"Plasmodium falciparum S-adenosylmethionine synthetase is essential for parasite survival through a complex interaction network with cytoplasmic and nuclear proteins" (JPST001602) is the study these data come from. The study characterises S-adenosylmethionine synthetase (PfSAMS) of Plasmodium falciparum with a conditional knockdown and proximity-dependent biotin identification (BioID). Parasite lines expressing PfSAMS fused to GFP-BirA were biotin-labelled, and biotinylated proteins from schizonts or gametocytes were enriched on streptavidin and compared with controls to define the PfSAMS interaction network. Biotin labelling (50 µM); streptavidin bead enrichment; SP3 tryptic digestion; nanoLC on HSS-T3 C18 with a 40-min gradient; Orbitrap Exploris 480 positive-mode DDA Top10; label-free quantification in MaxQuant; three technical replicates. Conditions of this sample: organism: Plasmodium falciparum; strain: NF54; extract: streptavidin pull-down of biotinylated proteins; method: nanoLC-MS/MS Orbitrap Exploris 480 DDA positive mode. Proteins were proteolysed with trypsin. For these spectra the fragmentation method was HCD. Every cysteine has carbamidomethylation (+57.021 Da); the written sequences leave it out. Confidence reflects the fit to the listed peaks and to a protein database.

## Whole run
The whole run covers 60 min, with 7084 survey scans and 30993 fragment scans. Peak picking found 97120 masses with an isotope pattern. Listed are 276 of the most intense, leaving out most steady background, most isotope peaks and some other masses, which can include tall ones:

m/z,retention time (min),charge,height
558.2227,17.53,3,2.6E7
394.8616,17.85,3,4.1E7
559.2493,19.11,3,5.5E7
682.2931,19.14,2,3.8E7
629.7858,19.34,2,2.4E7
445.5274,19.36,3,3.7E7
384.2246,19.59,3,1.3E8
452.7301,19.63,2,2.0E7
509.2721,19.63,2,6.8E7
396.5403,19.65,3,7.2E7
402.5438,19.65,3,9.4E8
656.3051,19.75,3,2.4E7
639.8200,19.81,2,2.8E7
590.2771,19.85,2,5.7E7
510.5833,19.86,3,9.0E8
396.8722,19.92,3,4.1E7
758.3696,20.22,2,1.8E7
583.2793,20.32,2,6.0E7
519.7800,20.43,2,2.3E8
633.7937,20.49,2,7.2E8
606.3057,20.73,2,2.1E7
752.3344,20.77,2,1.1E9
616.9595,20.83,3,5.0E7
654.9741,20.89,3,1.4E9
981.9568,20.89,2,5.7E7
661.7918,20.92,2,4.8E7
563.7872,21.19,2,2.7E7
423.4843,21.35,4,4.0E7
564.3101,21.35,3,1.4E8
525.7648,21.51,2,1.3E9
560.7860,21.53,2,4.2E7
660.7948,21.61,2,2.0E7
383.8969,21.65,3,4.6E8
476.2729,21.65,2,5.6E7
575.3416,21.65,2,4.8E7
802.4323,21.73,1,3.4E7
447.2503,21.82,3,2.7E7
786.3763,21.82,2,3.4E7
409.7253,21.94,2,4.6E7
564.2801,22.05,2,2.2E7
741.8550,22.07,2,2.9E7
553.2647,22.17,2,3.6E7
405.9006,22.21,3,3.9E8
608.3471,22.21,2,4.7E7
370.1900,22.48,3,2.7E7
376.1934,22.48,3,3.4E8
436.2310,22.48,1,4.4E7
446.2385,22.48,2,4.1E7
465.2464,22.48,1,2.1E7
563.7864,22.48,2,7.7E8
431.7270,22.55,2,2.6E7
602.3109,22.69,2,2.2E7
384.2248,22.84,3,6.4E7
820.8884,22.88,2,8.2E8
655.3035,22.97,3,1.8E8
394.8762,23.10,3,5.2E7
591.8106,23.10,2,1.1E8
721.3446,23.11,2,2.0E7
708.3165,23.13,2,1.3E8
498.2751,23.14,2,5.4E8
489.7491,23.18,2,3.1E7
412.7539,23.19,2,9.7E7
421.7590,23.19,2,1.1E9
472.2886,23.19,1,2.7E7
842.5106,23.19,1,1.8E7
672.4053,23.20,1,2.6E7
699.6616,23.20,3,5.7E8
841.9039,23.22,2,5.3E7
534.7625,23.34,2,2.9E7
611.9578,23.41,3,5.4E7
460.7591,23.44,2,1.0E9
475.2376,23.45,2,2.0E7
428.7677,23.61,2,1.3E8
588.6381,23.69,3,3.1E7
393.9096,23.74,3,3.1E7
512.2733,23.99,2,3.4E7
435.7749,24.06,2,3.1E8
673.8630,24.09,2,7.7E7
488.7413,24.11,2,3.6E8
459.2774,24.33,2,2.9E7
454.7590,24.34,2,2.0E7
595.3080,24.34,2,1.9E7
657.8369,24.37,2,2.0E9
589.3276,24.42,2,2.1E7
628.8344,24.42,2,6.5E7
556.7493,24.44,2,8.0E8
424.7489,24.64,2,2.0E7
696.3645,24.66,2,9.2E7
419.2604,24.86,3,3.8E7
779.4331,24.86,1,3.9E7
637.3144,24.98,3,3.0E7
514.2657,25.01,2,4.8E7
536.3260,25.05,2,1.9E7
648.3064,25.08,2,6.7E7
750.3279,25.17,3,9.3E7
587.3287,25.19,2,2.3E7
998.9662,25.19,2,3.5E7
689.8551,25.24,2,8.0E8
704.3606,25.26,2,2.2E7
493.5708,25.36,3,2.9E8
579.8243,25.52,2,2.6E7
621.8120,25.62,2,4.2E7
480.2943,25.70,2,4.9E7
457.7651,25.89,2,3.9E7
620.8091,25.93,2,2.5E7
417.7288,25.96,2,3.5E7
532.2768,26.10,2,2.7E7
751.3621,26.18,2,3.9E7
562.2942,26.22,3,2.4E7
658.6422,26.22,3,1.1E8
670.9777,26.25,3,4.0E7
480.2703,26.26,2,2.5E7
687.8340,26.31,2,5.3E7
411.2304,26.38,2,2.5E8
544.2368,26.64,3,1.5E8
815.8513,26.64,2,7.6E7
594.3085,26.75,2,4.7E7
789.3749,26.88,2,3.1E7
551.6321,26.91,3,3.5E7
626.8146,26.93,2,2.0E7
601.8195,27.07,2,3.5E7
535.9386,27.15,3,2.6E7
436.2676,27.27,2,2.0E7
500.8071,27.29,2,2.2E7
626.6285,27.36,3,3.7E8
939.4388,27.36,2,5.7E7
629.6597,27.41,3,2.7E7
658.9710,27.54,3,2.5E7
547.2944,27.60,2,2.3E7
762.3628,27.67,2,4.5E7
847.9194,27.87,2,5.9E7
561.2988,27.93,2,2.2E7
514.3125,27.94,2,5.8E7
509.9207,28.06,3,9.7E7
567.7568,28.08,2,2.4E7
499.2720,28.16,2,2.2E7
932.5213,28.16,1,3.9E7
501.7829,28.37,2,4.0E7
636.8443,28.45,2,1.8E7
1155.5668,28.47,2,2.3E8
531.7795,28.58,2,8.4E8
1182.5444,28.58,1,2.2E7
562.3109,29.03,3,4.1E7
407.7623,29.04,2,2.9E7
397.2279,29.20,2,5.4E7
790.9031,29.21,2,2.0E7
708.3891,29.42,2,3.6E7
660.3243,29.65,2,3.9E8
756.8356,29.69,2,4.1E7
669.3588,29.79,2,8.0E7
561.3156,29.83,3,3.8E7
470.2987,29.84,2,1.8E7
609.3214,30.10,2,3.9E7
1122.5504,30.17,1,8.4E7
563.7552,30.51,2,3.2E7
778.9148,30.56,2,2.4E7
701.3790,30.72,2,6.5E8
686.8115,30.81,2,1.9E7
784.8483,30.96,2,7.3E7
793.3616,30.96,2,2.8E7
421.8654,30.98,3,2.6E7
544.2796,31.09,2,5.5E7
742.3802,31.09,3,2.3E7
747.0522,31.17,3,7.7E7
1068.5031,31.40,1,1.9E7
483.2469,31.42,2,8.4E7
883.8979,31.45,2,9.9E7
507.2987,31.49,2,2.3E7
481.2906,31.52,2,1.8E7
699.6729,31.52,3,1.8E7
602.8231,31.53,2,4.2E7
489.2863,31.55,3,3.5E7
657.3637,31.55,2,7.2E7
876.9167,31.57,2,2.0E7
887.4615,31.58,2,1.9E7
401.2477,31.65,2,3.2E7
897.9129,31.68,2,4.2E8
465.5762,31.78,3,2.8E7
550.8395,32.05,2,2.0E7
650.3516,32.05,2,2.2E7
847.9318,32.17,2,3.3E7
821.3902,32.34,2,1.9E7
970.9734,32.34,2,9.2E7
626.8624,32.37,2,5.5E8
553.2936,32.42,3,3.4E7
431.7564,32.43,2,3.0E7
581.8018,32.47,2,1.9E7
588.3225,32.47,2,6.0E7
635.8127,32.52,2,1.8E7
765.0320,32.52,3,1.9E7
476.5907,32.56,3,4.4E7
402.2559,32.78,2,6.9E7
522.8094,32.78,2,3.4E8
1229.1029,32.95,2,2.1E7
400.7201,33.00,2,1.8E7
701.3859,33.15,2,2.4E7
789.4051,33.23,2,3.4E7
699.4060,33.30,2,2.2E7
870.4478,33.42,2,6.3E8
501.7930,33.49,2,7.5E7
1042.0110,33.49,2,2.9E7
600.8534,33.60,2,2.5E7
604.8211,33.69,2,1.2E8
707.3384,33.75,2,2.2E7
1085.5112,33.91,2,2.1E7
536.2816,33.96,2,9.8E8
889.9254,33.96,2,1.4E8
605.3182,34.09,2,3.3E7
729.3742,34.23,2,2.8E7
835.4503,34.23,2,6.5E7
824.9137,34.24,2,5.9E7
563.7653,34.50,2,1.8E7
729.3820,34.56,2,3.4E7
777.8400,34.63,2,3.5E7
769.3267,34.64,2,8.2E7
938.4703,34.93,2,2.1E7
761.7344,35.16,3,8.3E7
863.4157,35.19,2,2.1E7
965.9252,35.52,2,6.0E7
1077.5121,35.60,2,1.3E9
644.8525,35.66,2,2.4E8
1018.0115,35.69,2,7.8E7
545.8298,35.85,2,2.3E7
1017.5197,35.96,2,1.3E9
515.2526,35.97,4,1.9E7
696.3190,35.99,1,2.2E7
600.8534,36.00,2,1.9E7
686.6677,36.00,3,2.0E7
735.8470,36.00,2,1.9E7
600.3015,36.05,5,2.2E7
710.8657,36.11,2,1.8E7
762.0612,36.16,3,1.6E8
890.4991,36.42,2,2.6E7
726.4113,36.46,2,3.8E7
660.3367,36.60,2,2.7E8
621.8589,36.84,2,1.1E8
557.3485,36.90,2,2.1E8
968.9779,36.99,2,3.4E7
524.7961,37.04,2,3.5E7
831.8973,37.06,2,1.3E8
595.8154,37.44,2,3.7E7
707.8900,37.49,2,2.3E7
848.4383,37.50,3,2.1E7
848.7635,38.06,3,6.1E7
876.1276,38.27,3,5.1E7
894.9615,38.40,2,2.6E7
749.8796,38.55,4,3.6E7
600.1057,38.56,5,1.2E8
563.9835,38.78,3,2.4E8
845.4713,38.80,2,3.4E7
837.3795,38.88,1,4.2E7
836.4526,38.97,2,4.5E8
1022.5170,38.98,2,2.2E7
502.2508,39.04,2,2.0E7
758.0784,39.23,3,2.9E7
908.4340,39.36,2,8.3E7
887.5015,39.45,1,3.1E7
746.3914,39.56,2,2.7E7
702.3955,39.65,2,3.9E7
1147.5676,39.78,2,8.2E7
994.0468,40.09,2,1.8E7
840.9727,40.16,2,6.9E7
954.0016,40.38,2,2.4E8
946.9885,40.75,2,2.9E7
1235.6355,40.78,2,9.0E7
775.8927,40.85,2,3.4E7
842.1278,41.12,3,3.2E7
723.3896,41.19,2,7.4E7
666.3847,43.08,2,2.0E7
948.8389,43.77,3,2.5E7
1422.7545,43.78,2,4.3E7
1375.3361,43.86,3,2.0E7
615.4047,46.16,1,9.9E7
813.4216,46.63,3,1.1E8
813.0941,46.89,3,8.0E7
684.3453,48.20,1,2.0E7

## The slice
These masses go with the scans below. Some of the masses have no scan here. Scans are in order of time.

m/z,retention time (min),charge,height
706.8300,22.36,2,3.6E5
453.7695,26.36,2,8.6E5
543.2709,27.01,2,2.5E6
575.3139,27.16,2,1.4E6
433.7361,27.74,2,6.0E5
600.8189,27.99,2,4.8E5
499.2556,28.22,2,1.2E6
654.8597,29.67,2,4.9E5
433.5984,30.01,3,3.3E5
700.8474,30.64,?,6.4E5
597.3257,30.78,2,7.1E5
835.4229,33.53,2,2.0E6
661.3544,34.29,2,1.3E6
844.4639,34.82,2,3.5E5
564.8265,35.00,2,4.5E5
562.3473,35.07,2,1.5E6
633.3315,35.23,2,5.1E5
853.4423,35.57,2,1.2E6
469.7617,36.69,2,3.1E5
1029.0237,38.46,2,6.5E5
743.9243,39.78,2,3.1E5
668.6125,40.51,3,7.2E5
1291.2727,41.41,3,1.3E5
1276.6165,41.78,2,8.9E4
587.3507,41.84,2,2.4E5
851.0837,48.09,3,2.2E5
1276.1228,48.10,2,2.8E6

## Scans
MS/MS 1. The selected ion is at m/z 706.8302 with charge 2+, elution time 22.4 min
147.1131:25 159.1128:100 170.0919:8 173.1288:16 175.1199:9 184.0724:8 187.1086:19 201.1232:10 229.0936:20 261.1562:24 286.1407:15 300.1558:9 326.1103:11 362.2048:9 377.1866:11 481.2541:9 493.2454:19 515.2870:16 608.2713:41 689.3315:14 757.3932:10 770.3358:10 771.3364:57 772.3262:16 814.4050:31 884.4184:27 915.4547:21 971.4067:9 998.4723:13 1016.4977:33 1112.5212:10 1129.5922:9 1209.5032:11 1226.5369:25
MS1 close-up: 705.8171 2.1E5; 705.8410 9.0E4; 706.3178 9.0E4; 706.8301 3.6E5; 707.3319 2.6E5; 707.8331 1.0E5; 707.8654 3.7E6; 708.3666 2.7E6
Peaks accounted for: {"147.1131": "y(1) +K", "261.1562": "y(2) +N", "362.2048": "y(3) +T", "493.2454": "y(4) +M", "608.2713": "y(5) +D", "771.3364": "y(6) +Y", "884.4184": "y(7) +L", "998.4723": "y(8) +N", "1226.5369": "y(10) +NN", "187.1086": "b(2) +SV", "159.1128": "a(2)", "229.0936": "internal NN"}
First choice: SVNNNLYDMTNK - 0.99

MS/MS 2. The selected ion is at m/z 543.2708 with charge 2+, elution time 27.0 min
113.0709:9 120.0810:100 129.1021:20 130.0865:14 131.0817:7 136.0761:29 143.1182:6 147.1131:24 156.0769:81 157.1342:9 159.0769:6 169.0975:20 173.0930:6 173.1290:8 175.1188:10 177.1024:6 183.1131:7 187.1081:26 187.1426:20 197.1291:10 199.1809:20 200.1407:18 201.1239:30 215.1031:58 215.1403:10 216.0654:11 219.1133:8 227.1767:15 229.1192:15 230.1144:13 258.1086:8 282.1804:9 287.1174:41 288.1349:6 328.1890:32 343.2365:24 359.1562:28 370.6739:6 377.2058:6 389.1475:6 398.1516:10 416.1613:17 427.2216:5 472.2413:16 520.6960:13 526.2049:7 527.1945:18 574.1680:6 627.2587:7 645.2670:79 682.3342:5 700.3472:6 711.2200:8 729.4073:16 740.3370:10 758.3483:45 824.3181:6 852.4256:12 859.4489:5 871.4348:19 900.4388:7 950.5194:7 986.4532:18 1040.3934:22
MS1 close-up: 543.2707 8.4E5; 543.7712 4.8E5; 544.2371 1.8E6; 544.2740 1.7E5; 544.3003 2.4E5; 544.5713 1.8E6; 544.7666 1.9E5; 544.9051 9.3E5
Peaks accounted for: {"156.0769": "y(1) +H", "287.1174": "y(2) +M", "416.1613": "y(3) +E", "645.2670": "y(5) +TQ", "758.3483": "y(6) +L", "871.4348": "y(7) +I", "986.4532": "y(8) +D", "215.1031": "b(2) +VD", "328.1890": "b(3) +I", "398.1516": "y(3)-18", "526.2049": "y(4)-18", "527.1945": "y(4)-17", "627.2587": "y(5)-18", "740.3370": "y(6)-18", "370.6739": "y(6)-18^2", "187.1081": "a(2)", "187.1426": "internal LT-28", "197.1291": "internal LT-18", "199.1809": "internal IL-28", "201.1239": "internal DI-28", "215.1403": "internal LT", "227.1767": "internal IL", "229.1192": "internal DI", "230.1144": "internal TQ", "258.1086": "internal QE", "359.1562": "internal TQE", "389.1475": "internal QEM", "472.2413": "internal LTQE"}
First choice: VDILTQEMH - 0.99

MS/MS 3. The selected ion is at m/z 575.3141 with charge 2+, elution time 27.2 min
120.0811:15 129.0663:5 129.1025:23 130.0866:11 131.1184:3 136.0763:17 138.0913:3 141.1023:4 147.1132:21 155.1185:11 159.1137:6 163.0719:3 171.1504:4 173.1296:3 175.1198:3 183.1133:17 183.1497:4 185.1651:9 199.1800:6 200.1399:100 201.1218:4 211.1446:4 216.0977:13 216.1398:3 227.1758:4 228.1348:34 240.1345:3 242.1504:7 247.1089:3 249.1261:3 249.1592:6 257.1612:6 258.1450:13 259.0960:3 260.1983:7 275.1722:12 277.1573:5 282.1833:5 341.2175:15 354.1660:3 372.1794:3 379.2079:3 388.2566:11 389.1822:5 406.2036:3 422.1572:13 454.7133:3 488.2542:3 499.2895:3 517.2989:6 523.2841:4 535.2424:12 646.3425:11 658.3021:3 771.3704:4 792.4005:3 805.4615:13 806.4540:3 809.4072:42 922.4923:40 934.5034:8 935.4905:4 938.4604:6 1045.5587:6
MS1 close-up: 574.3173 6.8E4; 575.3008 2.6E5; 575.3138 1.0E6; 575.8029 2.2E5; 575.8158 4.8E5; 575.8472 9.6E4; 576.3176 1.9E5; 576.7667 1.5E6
Peaks accounted for: {"147.1132": "y(1) +K", "275.1722": "y(2) +Q", "388.2566": "y(3) +I", "517.2989": "y(4) +E", "646.3425": "y(5) +E", "809.4072": "y(6) +Y", "922.4923": "y(7) +L", "228.1348": "b(2) +NL", "341.2175": "b(3) +L", "129.1025": "y(1)-18", "130.0866": "y(1)-17", "257.1612": "y(2)-18", "258.1450": "y(2)-17", "499.2895": "y(4)-18", "200.1399": "a(2)", "199.1800": "internal LL-28", "227.1758": "internal LL", "242.1504": "internal IQ", "249.1592": "internal LY-28", "277.1573": "internal LY", "354.1660": "internal EEI-18", "372.1794": "internal EEI", "422.1572": "internal YEE", "535.2424": "internal LYEE", "136.0763": "Y immonium"}
First choice: NLLYEEIQK - 0.99

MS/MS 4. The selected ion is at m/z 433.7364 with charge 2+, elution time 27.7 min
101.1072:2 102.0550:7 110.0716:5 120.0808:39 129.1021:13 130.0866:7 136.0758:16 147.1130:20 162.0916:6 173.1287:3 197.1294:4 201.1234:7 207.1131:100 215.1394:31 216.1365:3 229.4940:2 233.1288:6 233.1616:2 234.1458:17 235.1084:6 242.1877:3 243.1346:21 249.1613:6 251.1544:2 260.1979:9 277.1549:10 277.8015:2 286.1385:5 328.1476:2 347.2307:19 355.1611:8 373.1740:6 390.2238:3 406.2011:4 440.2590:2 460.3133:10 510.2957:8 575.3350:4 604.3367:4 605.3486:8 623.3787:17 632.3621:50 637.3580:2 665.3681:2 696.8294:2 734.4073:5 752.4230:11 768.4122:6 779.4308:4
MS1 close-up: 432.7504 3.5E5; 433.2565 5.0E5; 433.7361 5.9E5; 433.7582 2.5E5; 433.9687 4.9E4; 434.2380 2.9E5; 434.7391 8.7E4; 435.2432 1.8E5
Peaks accounted for: {"147.1130": "y(1) +K", "260.1979": "y(2) +L", "347.2307": "y(3) +S", "460.3133": "y(4) +L", "575.3350": "y(5) +D", "632.3621": "y(6) +G", "779.4308": "y(7) +F", "390.2238": "y(7)^2", "235.1084": "b(2) +SF", "129.1021": "y(1)-18", "130.0866": "y(1)-17", "242.1877": "y(2)-18", "207.1131": "a(2)", "173.1287": "internal LS-28", "201.1234": "internal LS", "286.1385": "internal GDL", "373.1740": "internal GDLS", "101.1072": "K immonium", "120.0808": "F immonium"}
First choice: SFGDLSLK - 0.99

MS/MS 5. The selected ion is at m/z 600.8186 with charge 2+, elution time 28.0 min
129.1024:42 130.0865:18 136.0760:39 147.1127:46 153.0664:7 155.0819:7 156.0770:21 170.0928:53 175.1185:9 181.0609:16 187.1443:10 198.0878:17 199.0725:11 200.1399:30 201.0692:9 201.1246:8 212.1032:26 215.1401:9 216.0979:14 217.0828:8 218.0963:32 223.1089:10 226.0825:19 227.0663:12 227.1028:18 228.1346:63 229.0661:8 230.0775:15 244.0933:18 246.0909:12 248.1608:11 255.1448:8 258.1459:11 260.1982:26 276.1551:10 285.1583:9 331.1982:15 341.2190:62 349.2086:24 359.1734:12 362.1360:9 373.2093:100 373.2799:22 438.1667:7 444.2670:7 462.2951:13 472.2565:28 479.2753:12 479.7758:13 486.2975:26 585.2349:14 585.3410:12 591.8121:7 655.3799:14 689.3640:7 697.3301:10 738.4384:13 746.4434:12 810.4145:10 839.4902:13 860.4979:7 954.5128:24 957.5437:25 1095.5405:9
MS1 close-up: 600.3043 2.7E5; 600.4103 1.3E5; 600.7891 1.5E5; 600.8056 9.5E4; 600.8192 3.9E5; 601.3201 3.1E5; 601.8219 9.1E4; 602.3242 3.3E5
Peaks accounted for: {"147.1127": "y(1) +K", "276.1551": "y(2) +E", "373.2093": "y(3) +P", "486.2975": "y(4) +I", "746.4434": "y(6) +FI", "860.4979": "y(7) +N", "957.5437": "y(8) +P", "479.2753": "y(8)^2", "244.0933": "b(2) +QD", "129.1024": "y(1)-18", "130.0865": "y(1)-17", "258.1459": "y(2)-18", "226.0825": "b(2)-18", "227.0663": "b(2)-17", "438.1667": "b(4)-17", "585.2349": "b(5)-17", "697.3301": "b(6)-18", "810.4145": "b(7)-18", "216.0979": "a(2)", "591.8121": "precursor-18^2", "359.1734": "internal PNF", "472.2565": "internal PNFI", "585.3410": "internal PNFII", "479.7758": "y(8)^2 iso1"}
First choice: QDPNFIIPEK - 0.99

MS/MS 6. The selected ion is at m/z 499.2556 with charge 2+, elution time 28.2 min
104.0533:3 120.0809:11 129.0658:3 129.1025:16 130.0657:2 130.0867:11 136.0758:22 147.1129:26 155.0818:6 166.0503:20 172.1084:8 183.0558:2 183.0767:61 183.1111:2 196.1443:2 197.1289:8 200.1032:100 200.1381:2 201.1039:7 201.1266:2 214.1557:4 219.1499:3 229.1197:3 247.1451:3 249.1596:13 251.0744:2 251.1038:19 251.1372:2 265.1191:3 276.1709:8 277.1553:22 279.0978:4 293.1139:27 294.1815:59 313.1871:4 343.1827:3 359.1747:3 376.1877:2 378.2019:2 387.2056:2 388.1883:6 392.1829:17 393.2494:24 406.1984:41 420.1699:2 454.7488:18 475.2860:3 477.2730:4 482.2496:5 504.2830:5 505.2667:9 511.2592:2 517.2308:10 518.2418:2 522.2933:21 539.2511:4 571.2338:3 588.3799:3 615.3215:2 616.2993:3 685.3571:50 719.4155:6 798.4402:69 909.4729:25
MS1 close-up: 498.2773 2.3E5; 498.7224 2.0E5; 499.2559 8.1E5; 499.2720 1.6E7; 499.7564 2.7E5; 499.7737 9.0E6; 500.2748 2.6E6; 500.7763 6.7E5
Peaks accounted for: nothing assigned
First choice: unknown
Part of the spectrum fits: AQIYEVFK, 2+, precursor 499.27. Ions: y(1) 147.1129, b(2) 200.1032, y(2) 294.1815, b(3) 313.1871, y(3) 393.2494, y(4) 522.2933, y(5) 685.3571, y(6) 798.4402

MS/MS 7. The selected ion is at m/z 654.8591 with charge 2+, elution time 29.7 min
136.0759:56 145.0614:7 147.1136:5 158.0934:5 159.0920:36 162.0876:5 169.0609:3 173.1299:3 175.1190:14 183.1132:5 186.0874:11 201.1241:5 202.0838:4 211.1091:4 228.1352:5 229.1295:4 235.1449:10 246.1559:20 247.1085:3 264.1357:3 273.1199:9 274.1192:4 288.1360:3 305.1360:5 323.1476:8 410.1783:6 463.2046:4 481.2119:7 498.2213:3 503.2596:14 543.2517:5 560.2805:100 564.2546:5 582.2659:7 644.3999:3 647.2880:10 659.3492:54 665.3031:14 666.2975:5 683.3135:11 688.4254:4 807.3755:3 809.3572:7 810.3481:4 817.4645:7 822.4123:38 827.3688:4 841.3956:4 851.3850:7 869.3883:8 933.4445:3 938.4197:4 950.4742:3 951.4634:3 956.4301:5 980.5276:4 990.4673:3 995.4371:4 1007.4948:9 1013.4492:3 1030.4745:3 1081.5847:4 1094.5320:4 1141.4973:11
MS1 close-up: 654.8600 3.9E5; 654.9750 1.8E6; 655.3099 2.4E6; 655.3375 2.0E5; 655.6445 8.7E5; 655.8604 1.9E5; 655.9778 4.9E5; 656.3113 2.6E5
Peaks accounted for: {"147.1136": "y(1) +K", "688.4254": "y(6)", "817.4645": "y(7) +E", "980.5276": "y(8) +Y", "1081.5847": "y(9) +T", "228.1352": "b(2) +LN", "211.1091": "b(2)-17", "136.0759": "Y immonium"}
First choice: LNTYESIELVK - 0.50 / none of these - 0.50

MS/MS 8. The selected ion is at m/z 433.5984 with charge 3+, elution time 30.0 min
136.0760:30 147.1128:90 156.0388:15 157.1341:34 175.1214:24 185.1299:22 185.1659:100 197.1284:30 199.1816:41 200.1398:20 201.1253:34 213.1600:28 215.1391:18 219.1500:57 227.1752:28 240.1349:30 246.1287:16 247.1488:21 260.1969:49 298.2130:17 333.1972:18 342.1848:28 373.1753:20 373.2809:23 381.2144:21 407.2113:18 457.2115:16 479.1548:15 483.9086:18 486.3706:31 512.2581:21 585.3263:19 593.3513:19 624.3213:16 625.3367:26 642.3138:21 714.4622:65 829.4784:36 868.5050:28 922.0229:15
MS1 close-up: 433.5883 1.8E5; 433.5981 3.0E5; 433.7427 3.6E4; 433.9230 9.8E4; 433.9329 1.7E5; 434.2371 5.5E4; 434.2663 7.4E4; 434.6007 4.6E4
Peaks accounted for: {"147.1128": "y(1) +K", "260.1969": "y(2) +L", "373.2809": "y(3) +I", "486.3706": "y(4) +L", "714.4622": "y(6) +PM", "829.4784": "y(7) +D", "593.3513": "y(10)^2 +VEK", "213.1600": "b(2) +LV", "585.3263": "b(5) +EKD", "407.2113": "b(7)^2 +PM", "185.1659": "a(2)", "199.1816": "internal LI-28", "227.1752": "internal LI", "342.1848": "internal PML", "457.2115": "internal DPML"}
First choice: LVEKDPMLILK - 0.99

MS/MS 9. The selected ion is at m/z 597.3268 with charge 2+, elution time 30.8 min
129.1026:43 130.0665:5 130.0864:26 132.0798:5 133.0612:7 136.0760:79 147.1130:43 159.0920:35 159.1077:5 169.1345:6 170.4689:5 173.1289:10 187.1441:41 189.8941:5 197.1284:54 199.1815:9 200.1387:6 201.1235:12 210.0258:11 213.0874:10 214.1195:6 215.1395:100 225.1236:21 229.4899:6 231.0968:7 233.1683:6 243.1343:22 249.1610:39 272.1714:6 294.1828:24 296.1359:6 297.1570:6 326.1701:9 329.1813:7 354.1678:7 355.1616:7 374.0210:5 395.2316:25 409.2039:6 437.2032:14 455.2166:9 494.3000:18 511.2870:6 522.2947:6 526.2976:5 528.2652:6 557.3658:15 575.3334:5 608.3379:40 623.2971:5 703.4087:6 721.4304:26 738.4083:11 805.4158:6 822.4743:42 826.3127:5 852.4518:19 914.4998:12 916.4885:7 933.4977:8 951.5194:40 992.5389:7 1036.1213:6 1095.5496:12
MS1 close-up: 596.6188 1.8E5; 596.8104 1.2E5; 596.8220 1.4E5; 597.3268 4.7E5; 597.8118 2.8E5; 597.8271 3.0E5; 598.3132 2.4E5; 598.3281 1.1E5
Peaks accounted for: {"147.1130": "y(1) +K", "294.1828": "y(2) +F", "395.2316": "y(3) +T", "494.3000": "y(4) +V", "608.3379": "y(5) +N", "721.4304": "y(6) +L", "822.4743": "y(7) +T", "951.5194": "y(8) +E", "243.1343": "b(2) +EL", "129.1026": "y(1)-18", "130.0864": "y(1)-17", "703.4087": "y(6)-18", "933.4977": "y(8)-18", "225.1236": "b(2)-18", "354.1678": "b(3)-18", "455.2166": "b(4)-18", "215.1395": "a(2)", "173.1289": "internal VT-28", "201.1235": "internal VT", "213.0874": "internal ET-18", "214.1195": "internal NV", "231.0968": "internal ET", "329.1813": "internal TLN"}
First choice: ELETLNVTFK - 0.99

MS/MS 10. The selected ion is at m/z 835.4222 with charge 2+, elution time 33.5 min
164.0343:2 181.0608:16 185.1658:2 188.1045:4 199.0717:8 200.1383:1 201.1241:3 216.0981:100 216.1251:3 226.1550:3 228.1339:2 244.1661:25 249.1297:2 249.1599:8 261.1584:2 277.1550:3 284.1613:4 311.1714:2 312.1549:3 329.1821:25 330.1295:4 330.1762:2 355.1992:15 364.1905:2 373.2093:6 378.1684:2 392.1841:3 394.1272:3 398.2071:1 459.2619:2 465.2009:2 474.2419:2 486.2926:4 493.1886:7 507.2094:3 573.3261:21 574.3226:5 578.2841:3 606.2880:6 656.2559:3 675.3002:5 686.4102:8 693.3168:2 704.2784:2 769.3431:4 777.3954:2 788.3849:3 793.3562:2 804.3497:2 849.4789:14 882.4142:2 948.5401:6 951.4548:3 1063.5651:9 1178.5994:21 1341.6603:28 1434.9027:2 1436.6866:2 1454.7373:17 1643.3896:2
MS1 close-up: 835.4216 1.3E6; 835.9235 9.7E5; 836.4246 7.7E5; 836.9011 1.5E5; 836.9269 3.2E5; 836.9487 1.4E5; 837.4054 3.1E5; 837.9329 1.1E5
Peaks accounted for: {"244.1661": "y(2) +PK", "373.2093": "y(3) +E", "486.2926": "y(4) +I", "573.3261": "y(5) +S", "686.4102": "y(6) +I", "849.4789": "y(7) +Y", "948.5401": "y(8) +V", "1063.5651": "y(9) +D", "1178.5994": "y(10) +D", "1341.6603": "y(11) +Y", "1454.7373": "y(12) +L", "216.0981": "b(2) +SQ", "329.1821": "b(3) +L", "226.1550": "y(2)-18", "355.1992": "y(3)-18", "199.0717": "b(2)-17", "311.1714": "b(3)-18", "312.1549": "b(3)-17", "804.3497": "b(7)-17", "188.1045": "a(2)", "201.1241": "internal IS", "249.1599": "internal LY-28", "277.1550": "internal LY", "330.1295": "internal DDV", "364.1905": "internal YIS", "378.1684": "internal DVY", "392.1841": "internal LYD", "394.1272": "internal YDD", "507.2094": "internal LYDD"}
First choice: SQLYDDVYISIEPK - 0.99

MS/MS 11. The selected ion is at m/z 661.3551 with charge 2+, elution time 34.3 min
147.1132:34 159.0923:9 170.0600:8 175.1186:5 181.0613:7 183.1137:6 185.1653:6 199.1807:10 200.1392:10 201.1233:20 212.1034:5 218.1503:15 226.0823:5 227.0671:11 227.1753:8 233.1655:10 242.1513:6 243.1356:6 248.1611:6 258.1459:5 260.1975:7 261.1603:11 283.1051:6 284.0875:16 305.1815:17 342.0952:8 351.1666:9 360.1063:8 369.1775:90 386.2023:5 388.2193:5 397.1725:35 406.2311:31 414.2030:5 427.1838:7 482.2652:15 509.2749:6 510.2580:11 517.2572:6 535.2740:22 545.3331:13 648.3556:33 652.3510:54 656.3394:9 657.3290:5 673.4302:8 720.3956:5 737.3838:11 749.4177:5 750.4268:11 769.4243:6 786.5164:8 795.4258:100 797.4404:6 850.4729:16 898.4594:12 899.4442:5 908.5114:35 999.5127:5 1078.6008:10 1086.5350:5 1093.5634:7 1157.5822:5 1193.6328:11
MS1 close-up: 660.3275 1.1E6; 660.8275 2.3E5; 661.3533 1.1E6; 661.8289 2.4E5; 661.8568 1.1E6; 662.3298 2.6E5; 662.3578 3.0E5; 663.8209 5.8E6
Peaks accounted for: {"147.1132": "y(1) +K", "218.1503": "y(2) +A", "305.1815": "y(3) +S", "406.2311": "y(4) +T", "535.2740": "y(5) +E", "648.3556": "y(6) +L", "795.4258": "y(7) +F", "908.5114": "y(8) +I", "1193.6328": "y(11) +N[+0.9840]GL", "414.2030": "b(4)", "200.1392": "y(2)-18", "201.1233": "y(2)-17", "388.2193": "y(4)-18", "517.2572": "y(5)-18", "226.0823": "b(2)-18", "227.0671": "b(2)-17", "283.1051": "b(3)-18", "284.0875": "b(3)-17", "397.1725": "b(4)-17", "509.2749": "b(5)-18", "510.2580": "b(5)-17", "656.3394": "b(6)-18", "657.3290": "b(6)-17", "769.4243": "b(7)-18", "898.4594": "b(8)-18", "899.4442": "b(8)-17", "999.5127": "b(9)-18", "1157.5822": "b(11)-18", "386.2023": "a(4)", "652.3510": "precursor-18^2", "199.1807": "internal LI-28", "227.1753": "internal LI", "233.1655": "internal IF-28", "243.1356": "internal LE", "261.1603": "internal IF"}
First choice: QN[+0.9840]GLIFLETSAK - 0.99

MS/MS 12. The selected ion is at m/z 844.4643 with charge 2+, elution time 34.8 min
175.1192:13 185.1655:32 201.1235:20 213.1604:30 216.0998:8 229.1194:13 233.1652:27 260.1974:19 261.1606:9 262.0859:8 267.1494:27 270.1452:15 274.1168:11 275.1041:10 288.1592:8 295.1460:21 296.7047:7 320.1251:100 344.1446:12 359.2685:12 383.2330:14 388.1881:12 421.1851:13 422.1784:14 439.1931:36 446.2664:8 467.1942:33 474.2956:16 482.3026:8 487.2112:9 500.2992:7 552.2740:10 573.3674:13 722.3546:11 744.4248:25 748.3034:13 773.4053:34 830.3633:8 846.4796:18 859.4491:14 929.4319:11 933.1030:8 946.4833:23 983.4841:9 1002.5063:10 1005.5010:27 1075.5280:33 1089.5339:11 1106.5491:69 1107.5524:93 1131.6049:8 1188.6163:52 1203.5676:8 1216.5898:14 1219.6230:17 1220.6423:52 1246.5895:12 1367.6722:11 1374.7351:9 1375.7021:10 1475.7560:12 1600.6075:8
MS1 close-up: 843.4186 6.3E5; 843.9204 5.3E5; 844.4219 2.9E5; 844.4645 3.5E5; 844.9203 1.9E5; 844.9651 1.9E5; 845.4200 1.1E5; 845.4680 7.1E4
Peaks accounted for: {"260.1974": "y(2) +LK", "446.2664": "y(4) +AD", "859.4491": "y(8)", "946.4833": "y(9) +S", "1075.5280": "y(10) +E", "1188.6163": "y(11) +I", "1374.7351": "y(13) +SV", "1475.7560": "y(14) +T", "213.1604": "b(2) +VL", "500.2992": "b(5) +TSV", "383.2330": "b(4)-18", "482.3026": "b(5)-18", "185.1655": "a(2)"}
First choice: VLTSVIESAQDVADLK - 0.99

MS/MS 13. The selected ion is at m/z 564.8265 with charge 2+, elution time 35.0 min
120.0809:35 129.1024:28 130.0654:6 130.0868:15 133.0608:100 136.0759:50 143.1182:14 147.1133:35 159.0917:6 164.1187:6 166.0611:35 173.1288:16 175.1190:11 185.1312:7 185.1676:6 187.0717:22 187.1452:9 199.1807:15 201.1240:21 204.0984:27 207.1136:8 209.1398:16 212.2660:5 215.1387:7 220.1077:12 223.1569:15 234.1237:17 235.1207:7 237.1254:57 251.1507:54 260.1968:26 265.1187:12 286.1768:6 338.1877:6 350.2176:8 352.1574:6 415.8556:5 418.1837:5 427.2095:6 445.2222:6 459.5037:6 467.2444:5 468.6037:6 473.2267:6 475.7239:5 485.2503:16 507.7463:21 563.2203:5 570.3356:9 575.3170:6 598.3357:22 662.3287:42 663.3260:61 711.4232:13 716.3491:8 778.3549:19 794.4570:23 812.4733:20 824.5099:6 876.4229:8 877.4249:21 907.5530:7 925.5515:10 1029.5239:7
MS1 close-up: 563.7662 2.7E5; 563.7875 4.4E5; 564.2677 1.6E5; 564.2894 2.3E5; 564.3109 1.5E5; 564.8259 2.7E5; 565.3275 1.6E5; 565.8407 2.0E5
Peaks accounted for: {"133.0608": "y(1) +N", "204.0984": "y(2) +A", "485.2503": "b(4)", "598.3357": "b(5) +L", "711.4232": "b(6) +I", "812.4733": "b(7) +T", "925.5515": "b(8) +L", "187.0717": "y(2)-17", "467.2444": "b(4)-18", "794.4570": "b(7)-18", "207.1136": "a(2)", "286.1768": "internal TLA", "136.0759": "Y immonium"}
First choice: YALHLITLAN - 0.99

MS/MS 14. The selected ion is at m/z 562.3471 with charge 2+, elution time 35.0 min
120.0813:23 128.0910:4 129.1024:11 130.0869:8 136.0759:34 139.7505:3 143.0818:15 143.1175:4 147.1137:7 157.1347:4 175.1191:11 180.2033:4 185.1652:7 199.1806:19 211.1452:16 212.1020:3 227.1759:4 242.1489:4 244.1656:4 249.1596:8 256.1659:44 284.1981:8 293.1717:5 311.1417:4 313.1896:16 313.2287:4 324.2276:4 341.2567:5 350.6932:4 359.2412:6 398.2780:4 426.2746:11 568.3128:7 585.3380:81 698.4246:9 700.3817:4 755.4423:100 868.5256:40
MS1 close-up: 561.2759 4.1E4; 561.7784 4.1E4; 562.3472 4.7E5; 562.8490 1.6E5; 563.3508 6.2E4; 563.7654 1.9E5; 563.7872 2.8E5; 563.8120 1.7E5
Peaks accounted for: {"175.1191": "y(1) +R", "359.2412": "y(3) +AL", "585.3380": "y(5) +PE", "293.1717": "y(5)^2", "698.4246": "y(6) +I", "755.4423": "y(7) +G", "868.5256": "y(8) +I", "143.0818": "b(2) +AA", "256.1659": "b(3) +L", "426.2746": "b(5) +IG", "568.3128": "y(5)-17", "398.2780": "a(5)", "199.1806": "internal LI-28", "211.1452": "internal IP", "227.1759": "internal LI", "284.1981": "internal LIG"}
First choice: AALIGIPEALR - 0.99

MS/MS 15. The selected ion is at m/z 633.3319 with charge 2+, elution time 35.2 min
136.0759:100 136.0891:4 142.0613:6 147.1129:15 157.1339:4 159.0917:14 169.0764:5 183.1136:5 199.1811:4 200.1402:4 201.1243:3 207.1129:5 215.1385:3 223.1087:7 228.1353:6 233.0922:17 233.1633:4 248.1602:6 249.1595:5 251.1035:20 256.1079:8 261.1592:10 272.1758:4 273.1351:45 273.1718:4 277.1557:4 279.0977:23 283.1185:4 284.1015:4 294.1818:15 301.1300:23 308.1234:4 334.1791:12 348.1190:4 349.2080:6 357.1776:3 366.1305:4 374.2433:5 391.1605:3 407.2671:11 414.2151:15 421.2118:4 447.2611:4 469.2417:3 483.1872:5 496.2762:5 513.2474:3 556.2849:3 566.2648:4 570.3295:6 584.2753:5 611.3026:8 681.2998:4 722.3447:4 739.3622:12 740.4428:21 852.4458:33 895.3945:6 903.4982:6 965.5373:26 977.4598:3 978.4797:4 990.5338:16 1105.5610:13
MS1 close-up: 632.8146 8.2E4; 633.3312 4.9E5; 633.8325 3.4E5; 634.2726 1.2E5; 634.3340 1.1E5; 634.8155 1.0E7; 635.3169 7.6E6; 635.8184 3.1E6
Peaks accounted for: {"147.1129": "y(1) +K", "248.1602": "y(2) +T", "349.2080": "y(3) +T", "496.2762": "y(4) +F", "611.3026": "y(5) +D", "739.3622": "y(6) +Q", "852.4458": "y(7) +I", "965.5373": "y(8) +I", "301.1300": "b(2) +NW", "414.2151": "b(3) +I", "283.1185": "b(2)-18", "284.1015": "b(2)-17", "273.1351": "a(2)", "357.1776": "internal IQD", "391.1605": "internal QDF", "159.0917": "W immonium"}
First choice: NWIIQDFTTK - 0.99

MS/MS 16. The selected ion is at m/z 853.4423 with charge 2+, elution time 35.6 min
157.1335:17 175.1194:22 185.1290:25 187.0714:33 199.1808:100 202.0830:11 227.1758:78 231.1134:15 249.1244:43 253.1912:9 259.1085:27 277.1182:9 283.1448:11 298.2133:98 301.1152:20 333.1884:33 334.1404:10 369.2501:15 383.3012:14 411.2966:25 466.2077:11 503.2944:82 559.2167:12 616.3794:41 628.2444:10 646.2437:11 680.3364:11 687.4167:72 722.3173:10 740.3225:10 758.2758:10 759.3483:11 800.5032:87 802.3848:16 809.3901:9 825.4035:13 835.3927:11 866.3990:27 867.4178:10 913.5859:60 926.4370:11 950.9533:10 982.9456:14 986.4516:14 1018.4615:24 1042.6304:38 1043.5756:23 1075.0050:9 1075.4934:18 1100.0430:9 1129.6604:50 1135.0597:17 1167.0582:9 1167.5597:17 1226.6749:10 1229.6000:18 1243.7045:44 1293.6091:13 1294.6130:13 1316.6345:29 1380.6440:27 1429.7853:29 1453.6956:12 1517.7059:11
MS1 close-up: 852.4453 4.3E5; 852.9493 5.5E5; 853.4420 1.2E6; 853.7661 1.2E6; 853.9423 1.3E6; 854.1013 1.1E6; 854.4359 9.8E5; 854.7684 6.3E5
Peaks accounted for: {"175.1194": "y(1) +R", "333.1884": "y(3) +SA", "503.2944": "y(5) +GI", "616.3794": "y(6) +I", "687.4167": "y(7) +A", "800.5032": "y(8) +L", "913.5859": "y(9) +I", "1042.6304": "y(10) +E", "1129.6604": "y(11) +S", "1243.7045": "y(12) +N", "277.1182": "b(2) +EF", "334.1404": "b(3) +G", "1226.6749": "y(12)-17", "259.1085": "b(2)-18", "559.2167": "b(5)-18", "646.2437": "b(6)-18", "249.1244": "a(2)", "157.1335": "internal LA-28", "185.1290": "internal LA", "187.0714": "internal GE", "199.1808": "internal IL-28", "202.0830": "internal NS", "227.1758": "internal IL", "298.2133": "internal ILA", "301.1152": "internal GEN", "411.2966": "internal ILAI"}
First choice: EFGENSEILAIGISAR - 0.99

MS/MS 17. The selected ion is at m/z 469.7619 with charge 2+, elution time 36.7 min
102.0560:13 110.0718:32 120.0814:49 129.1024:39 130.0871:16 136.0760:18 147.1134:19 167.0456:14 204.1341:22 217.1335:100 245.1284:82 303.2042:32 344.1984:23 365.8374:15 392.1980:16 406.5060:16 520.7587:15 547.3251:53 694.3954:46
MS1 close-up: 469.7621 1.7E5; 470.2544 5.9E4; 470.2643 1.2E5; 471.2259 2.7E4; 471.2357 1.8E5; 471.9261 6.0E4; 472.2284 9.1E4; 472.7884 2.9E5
Peaks accounted for: {"147.1134": "y(1) +K", "204.1341": "y(2) +G", "303.2042": "y(3) +V", "547.3251": "y(5) +PF", "694.3954": "y(6) +F", "245.1284": "b(2) +PF", "392.1980": "b(3) +F", "129.1024": "y(1)-18", "130.0871": "y(1)-17", "217.1335": "a(2)", "344.1984": "internal PFV", "120.0814": "F immonium"}
First choice: PFFPFVGK - 0.99

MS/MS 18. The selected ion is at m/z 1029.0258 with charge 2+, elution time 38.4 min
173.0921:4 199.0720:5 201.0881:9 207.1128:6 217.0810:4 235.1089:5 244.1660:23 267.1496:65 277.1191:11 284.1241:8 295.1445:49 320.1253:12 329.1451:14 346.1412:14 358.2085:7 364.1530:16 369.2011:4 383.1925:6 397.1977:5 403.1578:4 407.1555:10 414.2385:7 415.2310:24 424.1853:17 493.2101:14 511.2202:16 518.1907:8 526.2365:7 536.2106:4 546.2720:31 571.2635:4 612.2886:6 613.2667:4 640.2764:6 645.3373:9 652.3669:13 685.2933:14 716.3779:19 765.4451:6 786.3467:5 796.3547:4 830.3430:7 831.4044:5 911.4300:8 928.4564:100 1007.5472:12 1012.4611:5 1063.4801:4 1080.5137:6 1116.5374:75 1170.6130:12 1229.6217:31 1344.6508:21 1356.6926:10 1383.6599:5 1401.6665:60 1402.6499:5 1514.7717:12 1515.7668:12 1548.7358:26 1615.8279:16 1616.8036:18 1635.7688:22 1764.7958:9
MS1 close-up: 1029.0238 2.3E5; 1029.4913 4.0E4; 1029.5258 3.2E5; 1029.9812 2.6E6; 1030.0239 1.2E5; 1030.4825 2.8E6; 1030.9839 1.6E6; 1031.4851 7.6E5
Peaks accounted for: nothing assigned
First choice: unassigned

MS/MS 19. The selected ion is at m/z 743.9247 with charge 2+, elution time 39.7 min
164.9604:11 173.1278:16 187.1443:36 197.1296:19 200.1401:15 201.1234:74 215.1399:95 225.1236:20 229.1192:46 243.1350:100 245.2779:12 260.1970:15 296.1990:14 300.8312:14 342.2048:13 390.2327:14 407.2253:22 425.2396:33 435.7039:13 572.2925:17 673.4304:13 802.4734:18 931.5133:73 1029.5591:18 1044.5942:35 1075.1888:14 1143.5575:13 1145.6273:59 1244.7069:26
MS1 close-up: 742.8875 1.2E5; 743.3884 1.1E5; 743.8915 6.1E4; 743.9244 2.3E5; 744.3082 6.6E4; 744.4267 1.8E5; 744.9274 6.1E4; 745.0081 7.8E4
Peaks accounted for: {"260.1970": "y(2) +LK", "673.4304": "y(6)", "802.4734": "y(7) +E", "931.5133": "y(8) +E", "1044.5942": "y(9) +I", "1145.6273": "y(10) +T", "1244.7069": "y(11) +V", "243.1350": "b(2) +EL", "342.2048": "b(3) +V", "225.1236": "b(2)-18", "425.2396": "b(4)-18", "215.1399": "a(2)", "173.1278": "internal VT-28", "201.1234": "internal VT"}
First choice: ELVTIEELNSVLK - 0.99

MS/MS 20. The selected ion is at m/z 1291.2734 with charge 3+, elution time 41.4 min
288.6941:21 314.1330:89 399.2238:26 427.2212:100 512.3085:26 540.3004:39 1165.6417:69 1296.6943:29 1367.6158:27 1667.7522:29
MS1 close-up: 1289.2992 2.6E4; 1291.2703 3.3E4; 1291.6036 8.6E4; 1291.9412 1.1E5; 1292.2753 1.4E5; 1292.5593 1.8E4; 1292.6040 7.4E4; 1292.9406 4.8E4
Peaks accounted for: {"1165.6417": "y(10)", "1296.6943": "y(11) +M", "1367.6158": "y(23)^2", "314.1330": "b(3) +SPE", "427.2212": "b(4) +L", "540.3004": "b(5) +I", "399.2238": "a(4)", "512.3085": "a(5)"}
First choice: SPELIGAGDQGIM[+15.9949]FGYATDETENYMPLTHHYATLL - 0.50 / SPELIGAGDQGIMFGYATDETENYM[+15.9949]PLTHHYATLL - 0.10 / none of these - 0.40
The fragments leave the site open.

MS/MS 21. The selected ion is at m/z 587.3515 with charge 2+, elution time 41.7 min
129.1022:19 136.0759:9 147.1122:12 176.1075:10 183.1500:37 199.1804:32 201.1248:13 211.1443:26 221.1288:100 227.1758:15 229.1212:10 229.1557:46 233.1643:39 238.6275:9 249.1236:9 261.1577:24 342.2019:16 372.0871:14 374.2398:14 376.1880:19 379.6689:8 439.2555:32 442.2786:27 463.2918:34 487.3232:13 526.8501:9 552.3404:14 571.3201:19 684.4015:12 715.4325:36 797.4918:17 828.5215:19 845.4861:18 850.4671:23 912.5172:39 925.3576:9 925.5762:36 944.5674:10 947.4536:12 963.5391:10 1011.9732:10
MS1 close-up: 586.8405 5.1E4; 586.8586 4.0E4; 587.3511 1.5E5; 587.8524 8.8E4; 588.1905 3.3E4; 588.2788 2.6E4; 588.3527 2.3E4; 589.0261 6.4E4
Peaks accounted for: {"147.1122": "y(1) +K", "261.1577": "y(2) +N", "374.2398": "y(3) +I", "487.3232": "y(4) +I", "715.4325": "y(6) +LD", "828.5215": "y(7) +L", "925.5762": "y(8) +P", "463.2918": "y(8)^2", "249.1236": "b(2) +TF", "129.1022": "y(1)-18", "221.1288": "a(2)", "342.2019": "internal LLD", "439.2555": "internal PLLD", "552.3404": "internal PLLDI"}
First choice: TFPLLDIINK - 0.99

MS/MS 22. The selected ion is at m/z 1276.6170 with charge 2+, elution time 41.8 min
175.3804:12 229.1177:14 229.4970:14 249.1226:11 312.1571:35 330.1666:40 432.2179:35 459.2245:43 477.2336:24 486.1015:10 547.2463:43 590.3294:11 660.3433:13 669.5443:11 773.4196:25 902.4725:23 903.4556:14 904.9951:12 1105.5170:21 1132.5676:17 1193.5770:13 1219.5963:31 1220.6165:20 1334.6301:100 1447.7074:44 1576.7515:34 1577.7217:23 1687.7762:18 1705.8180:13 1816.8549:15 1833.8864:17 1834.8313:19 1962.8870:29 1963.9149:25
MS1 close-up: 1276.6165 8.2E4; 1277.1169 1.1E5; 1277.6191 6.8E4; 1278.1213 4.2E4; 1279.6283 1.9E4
Peaks accounted for: {"432.2179": "y(3) +QER", "547.2463": "y(4) +D", "660.3433": "y(5) +I", "773.4196": "y(6) +L", "902.4725": "y(7) +E", "1132.5676": "y(9) +MV", "1219.5963": "y(10) +S", "1334.6301": "y(11) +N[+0.9840]", "1447.7074": "y(12) +I", "1576.7515": "y(13) +E", "1833.8864": "y(15) +EQ", "1962.8870": "y(16) +E", "229.1177": "b(2) +DL", "330.1666": "b(3) +T", "477.2336": "b(4) +F", "590.3294": "b(5) +I", "1105.5170": "b(9)", "1687.7762": "y(14)-17", "1816.8549": "y(15)-17", "312.1571": "b(3)-18", "459.2245": "b(4)-18", "249.1226": "internal TF"}
First choice: DLTFIEEQEIN[+0.9840]SMVELIDQER - 0.99

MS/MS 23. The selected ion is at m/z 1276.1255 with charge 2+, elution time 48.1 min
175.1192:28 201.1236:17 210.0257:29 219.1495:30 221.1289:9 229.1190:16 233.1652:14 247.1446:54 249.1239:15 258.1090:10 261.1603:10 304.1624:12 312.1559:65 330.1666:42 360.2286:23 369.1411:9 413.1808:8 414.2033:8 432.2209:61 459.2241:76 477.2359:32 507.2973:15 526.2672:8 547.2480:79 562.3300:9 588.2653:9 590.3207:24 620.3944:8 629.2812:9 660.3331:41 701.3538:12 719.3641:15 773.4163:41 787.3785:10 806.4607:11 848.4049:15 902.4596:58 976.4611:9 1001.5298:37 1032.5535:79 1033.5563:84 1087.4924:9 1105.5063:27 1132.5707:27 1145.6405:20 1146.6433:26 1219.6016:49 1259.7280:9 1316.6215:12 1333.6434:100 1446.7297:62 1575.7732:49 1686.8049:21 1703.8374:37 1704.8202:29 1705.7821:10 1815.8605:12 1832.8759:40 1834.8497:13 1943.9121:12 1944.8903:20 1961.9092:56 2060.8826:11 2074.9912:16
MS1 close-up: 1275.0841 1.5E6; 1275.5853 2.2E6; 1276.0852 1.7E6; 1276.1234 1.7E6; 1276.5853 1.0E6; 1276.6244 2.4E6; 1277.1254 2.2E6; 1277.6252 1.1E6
Relative to scan 22, this peptide measures about 0.98 Da lighter. The peaks in common include scan 22's b(9), y(3), y(4), y(5), y(6), y(7), y(9) and y(10). Moved by the same mass: that scan's y(11) to 1333.6434, y(12) to 1446.7297, y(13) to 1575.7732, y(15) to 1832.8759, y(16) to 1961.9092.
Peaks accounted for: {"175.1192": "y(1) +R", "304.1624": "y(2) +E", "432.2209": "y(3) +Q", "547.2480": "y(4) +D", "660.3331": "y(5) +I", "773.4163": "y(6) +L", "902.4596": "y(7) +E", "1001.5298": "y(8) +V", "1132.5707": "y(9) +M", "1219.6016": "y(10) +S", "1333.6434": "y(11) +N", "1446.7297": "y(12) +I", "1575.7732": "y(13) +E", "1703.8374": "y(14) +Q", "1832.8759": "y(15) +E", "1961.9092": "y(16) +E", "2074.9912": "y(17) +I", "229.1190": "b(2) +DL", "330.1666": "b(3) +T", "477.2359": "b(4) +F", "590.3207": "b(5) +I", "719.3641": "b(6) +E", "848.4049": "b(7) +E", "976.4611": "b(8) +Q", "1105.5063": "b(9) +E", "1316.6215": "y(11)-17", "1686.8049": "y(14)-17", "1815.8605": "y(15)-17", "1943.9121": "y(16)-18", "1944.8903": "y(16)-17", "312.1559": "b(3)-18", "459.2241": "b(4)-18", "701.3538": "b(6)-18", "1087.4924": "b(9)-18", "201.1236": "a(2)", "221.1289": "internal TF-28", "233.1652": "internal FI-28", "249.1239": "internal TF", "258.1090": "internal EQ", "261.1603": "internal FI"}
First choice: DLTFIEEQEINSMVELIDQER - 0.99

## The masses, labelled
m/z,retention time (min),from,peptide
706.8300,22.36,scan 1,SVNNNLYDMTNK
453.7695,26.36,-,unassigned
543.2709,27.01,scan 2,VDILTQEMH
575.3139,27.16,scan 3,NLLYEEIQK
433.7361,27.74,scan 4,SFGDLSLK
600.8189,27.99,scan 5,QDPNFIIPEK
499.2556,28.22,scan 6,unassigned
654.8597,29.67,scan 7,LNTYESIELVK (only a guess)
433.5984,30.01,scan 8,LVEKDPMLILK
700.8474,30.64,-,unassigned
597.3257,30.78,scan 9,ELETLNVTFK
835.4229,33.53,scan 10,SQLYDDVYISIEPK
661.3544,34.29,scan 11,QN[+0.9840]GLIFLETSAK
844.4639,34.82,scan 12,VLTSVIESAQDVADLK
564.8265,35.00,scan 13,YALHLITLAN
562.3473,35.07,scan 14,AALIGIPEALR
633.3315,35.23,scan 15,NWIIQDFTTK
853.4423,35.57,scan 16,EFGENSEILAIGISAR
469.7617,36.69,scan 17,PFFPFVGK
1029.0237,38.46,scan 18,unassigned
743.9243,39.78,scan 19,ELVTIEELNSVLK
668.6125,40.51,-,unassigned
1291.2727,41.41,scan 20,SPELIGAGDQGIM[+15.9949]FGYATDETENYMPLTHHYATLL (uncertain)
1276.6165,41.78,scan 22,DLTFIEEQEIN[+0.9840]SMVELIDQER
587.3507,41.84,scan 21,TFPLLDIINK
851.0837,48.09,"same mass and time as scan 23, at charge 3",DLTFIEEQEINSMVELIDQER
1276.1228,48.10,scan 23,DLTFIEEQEINSMVELIDQER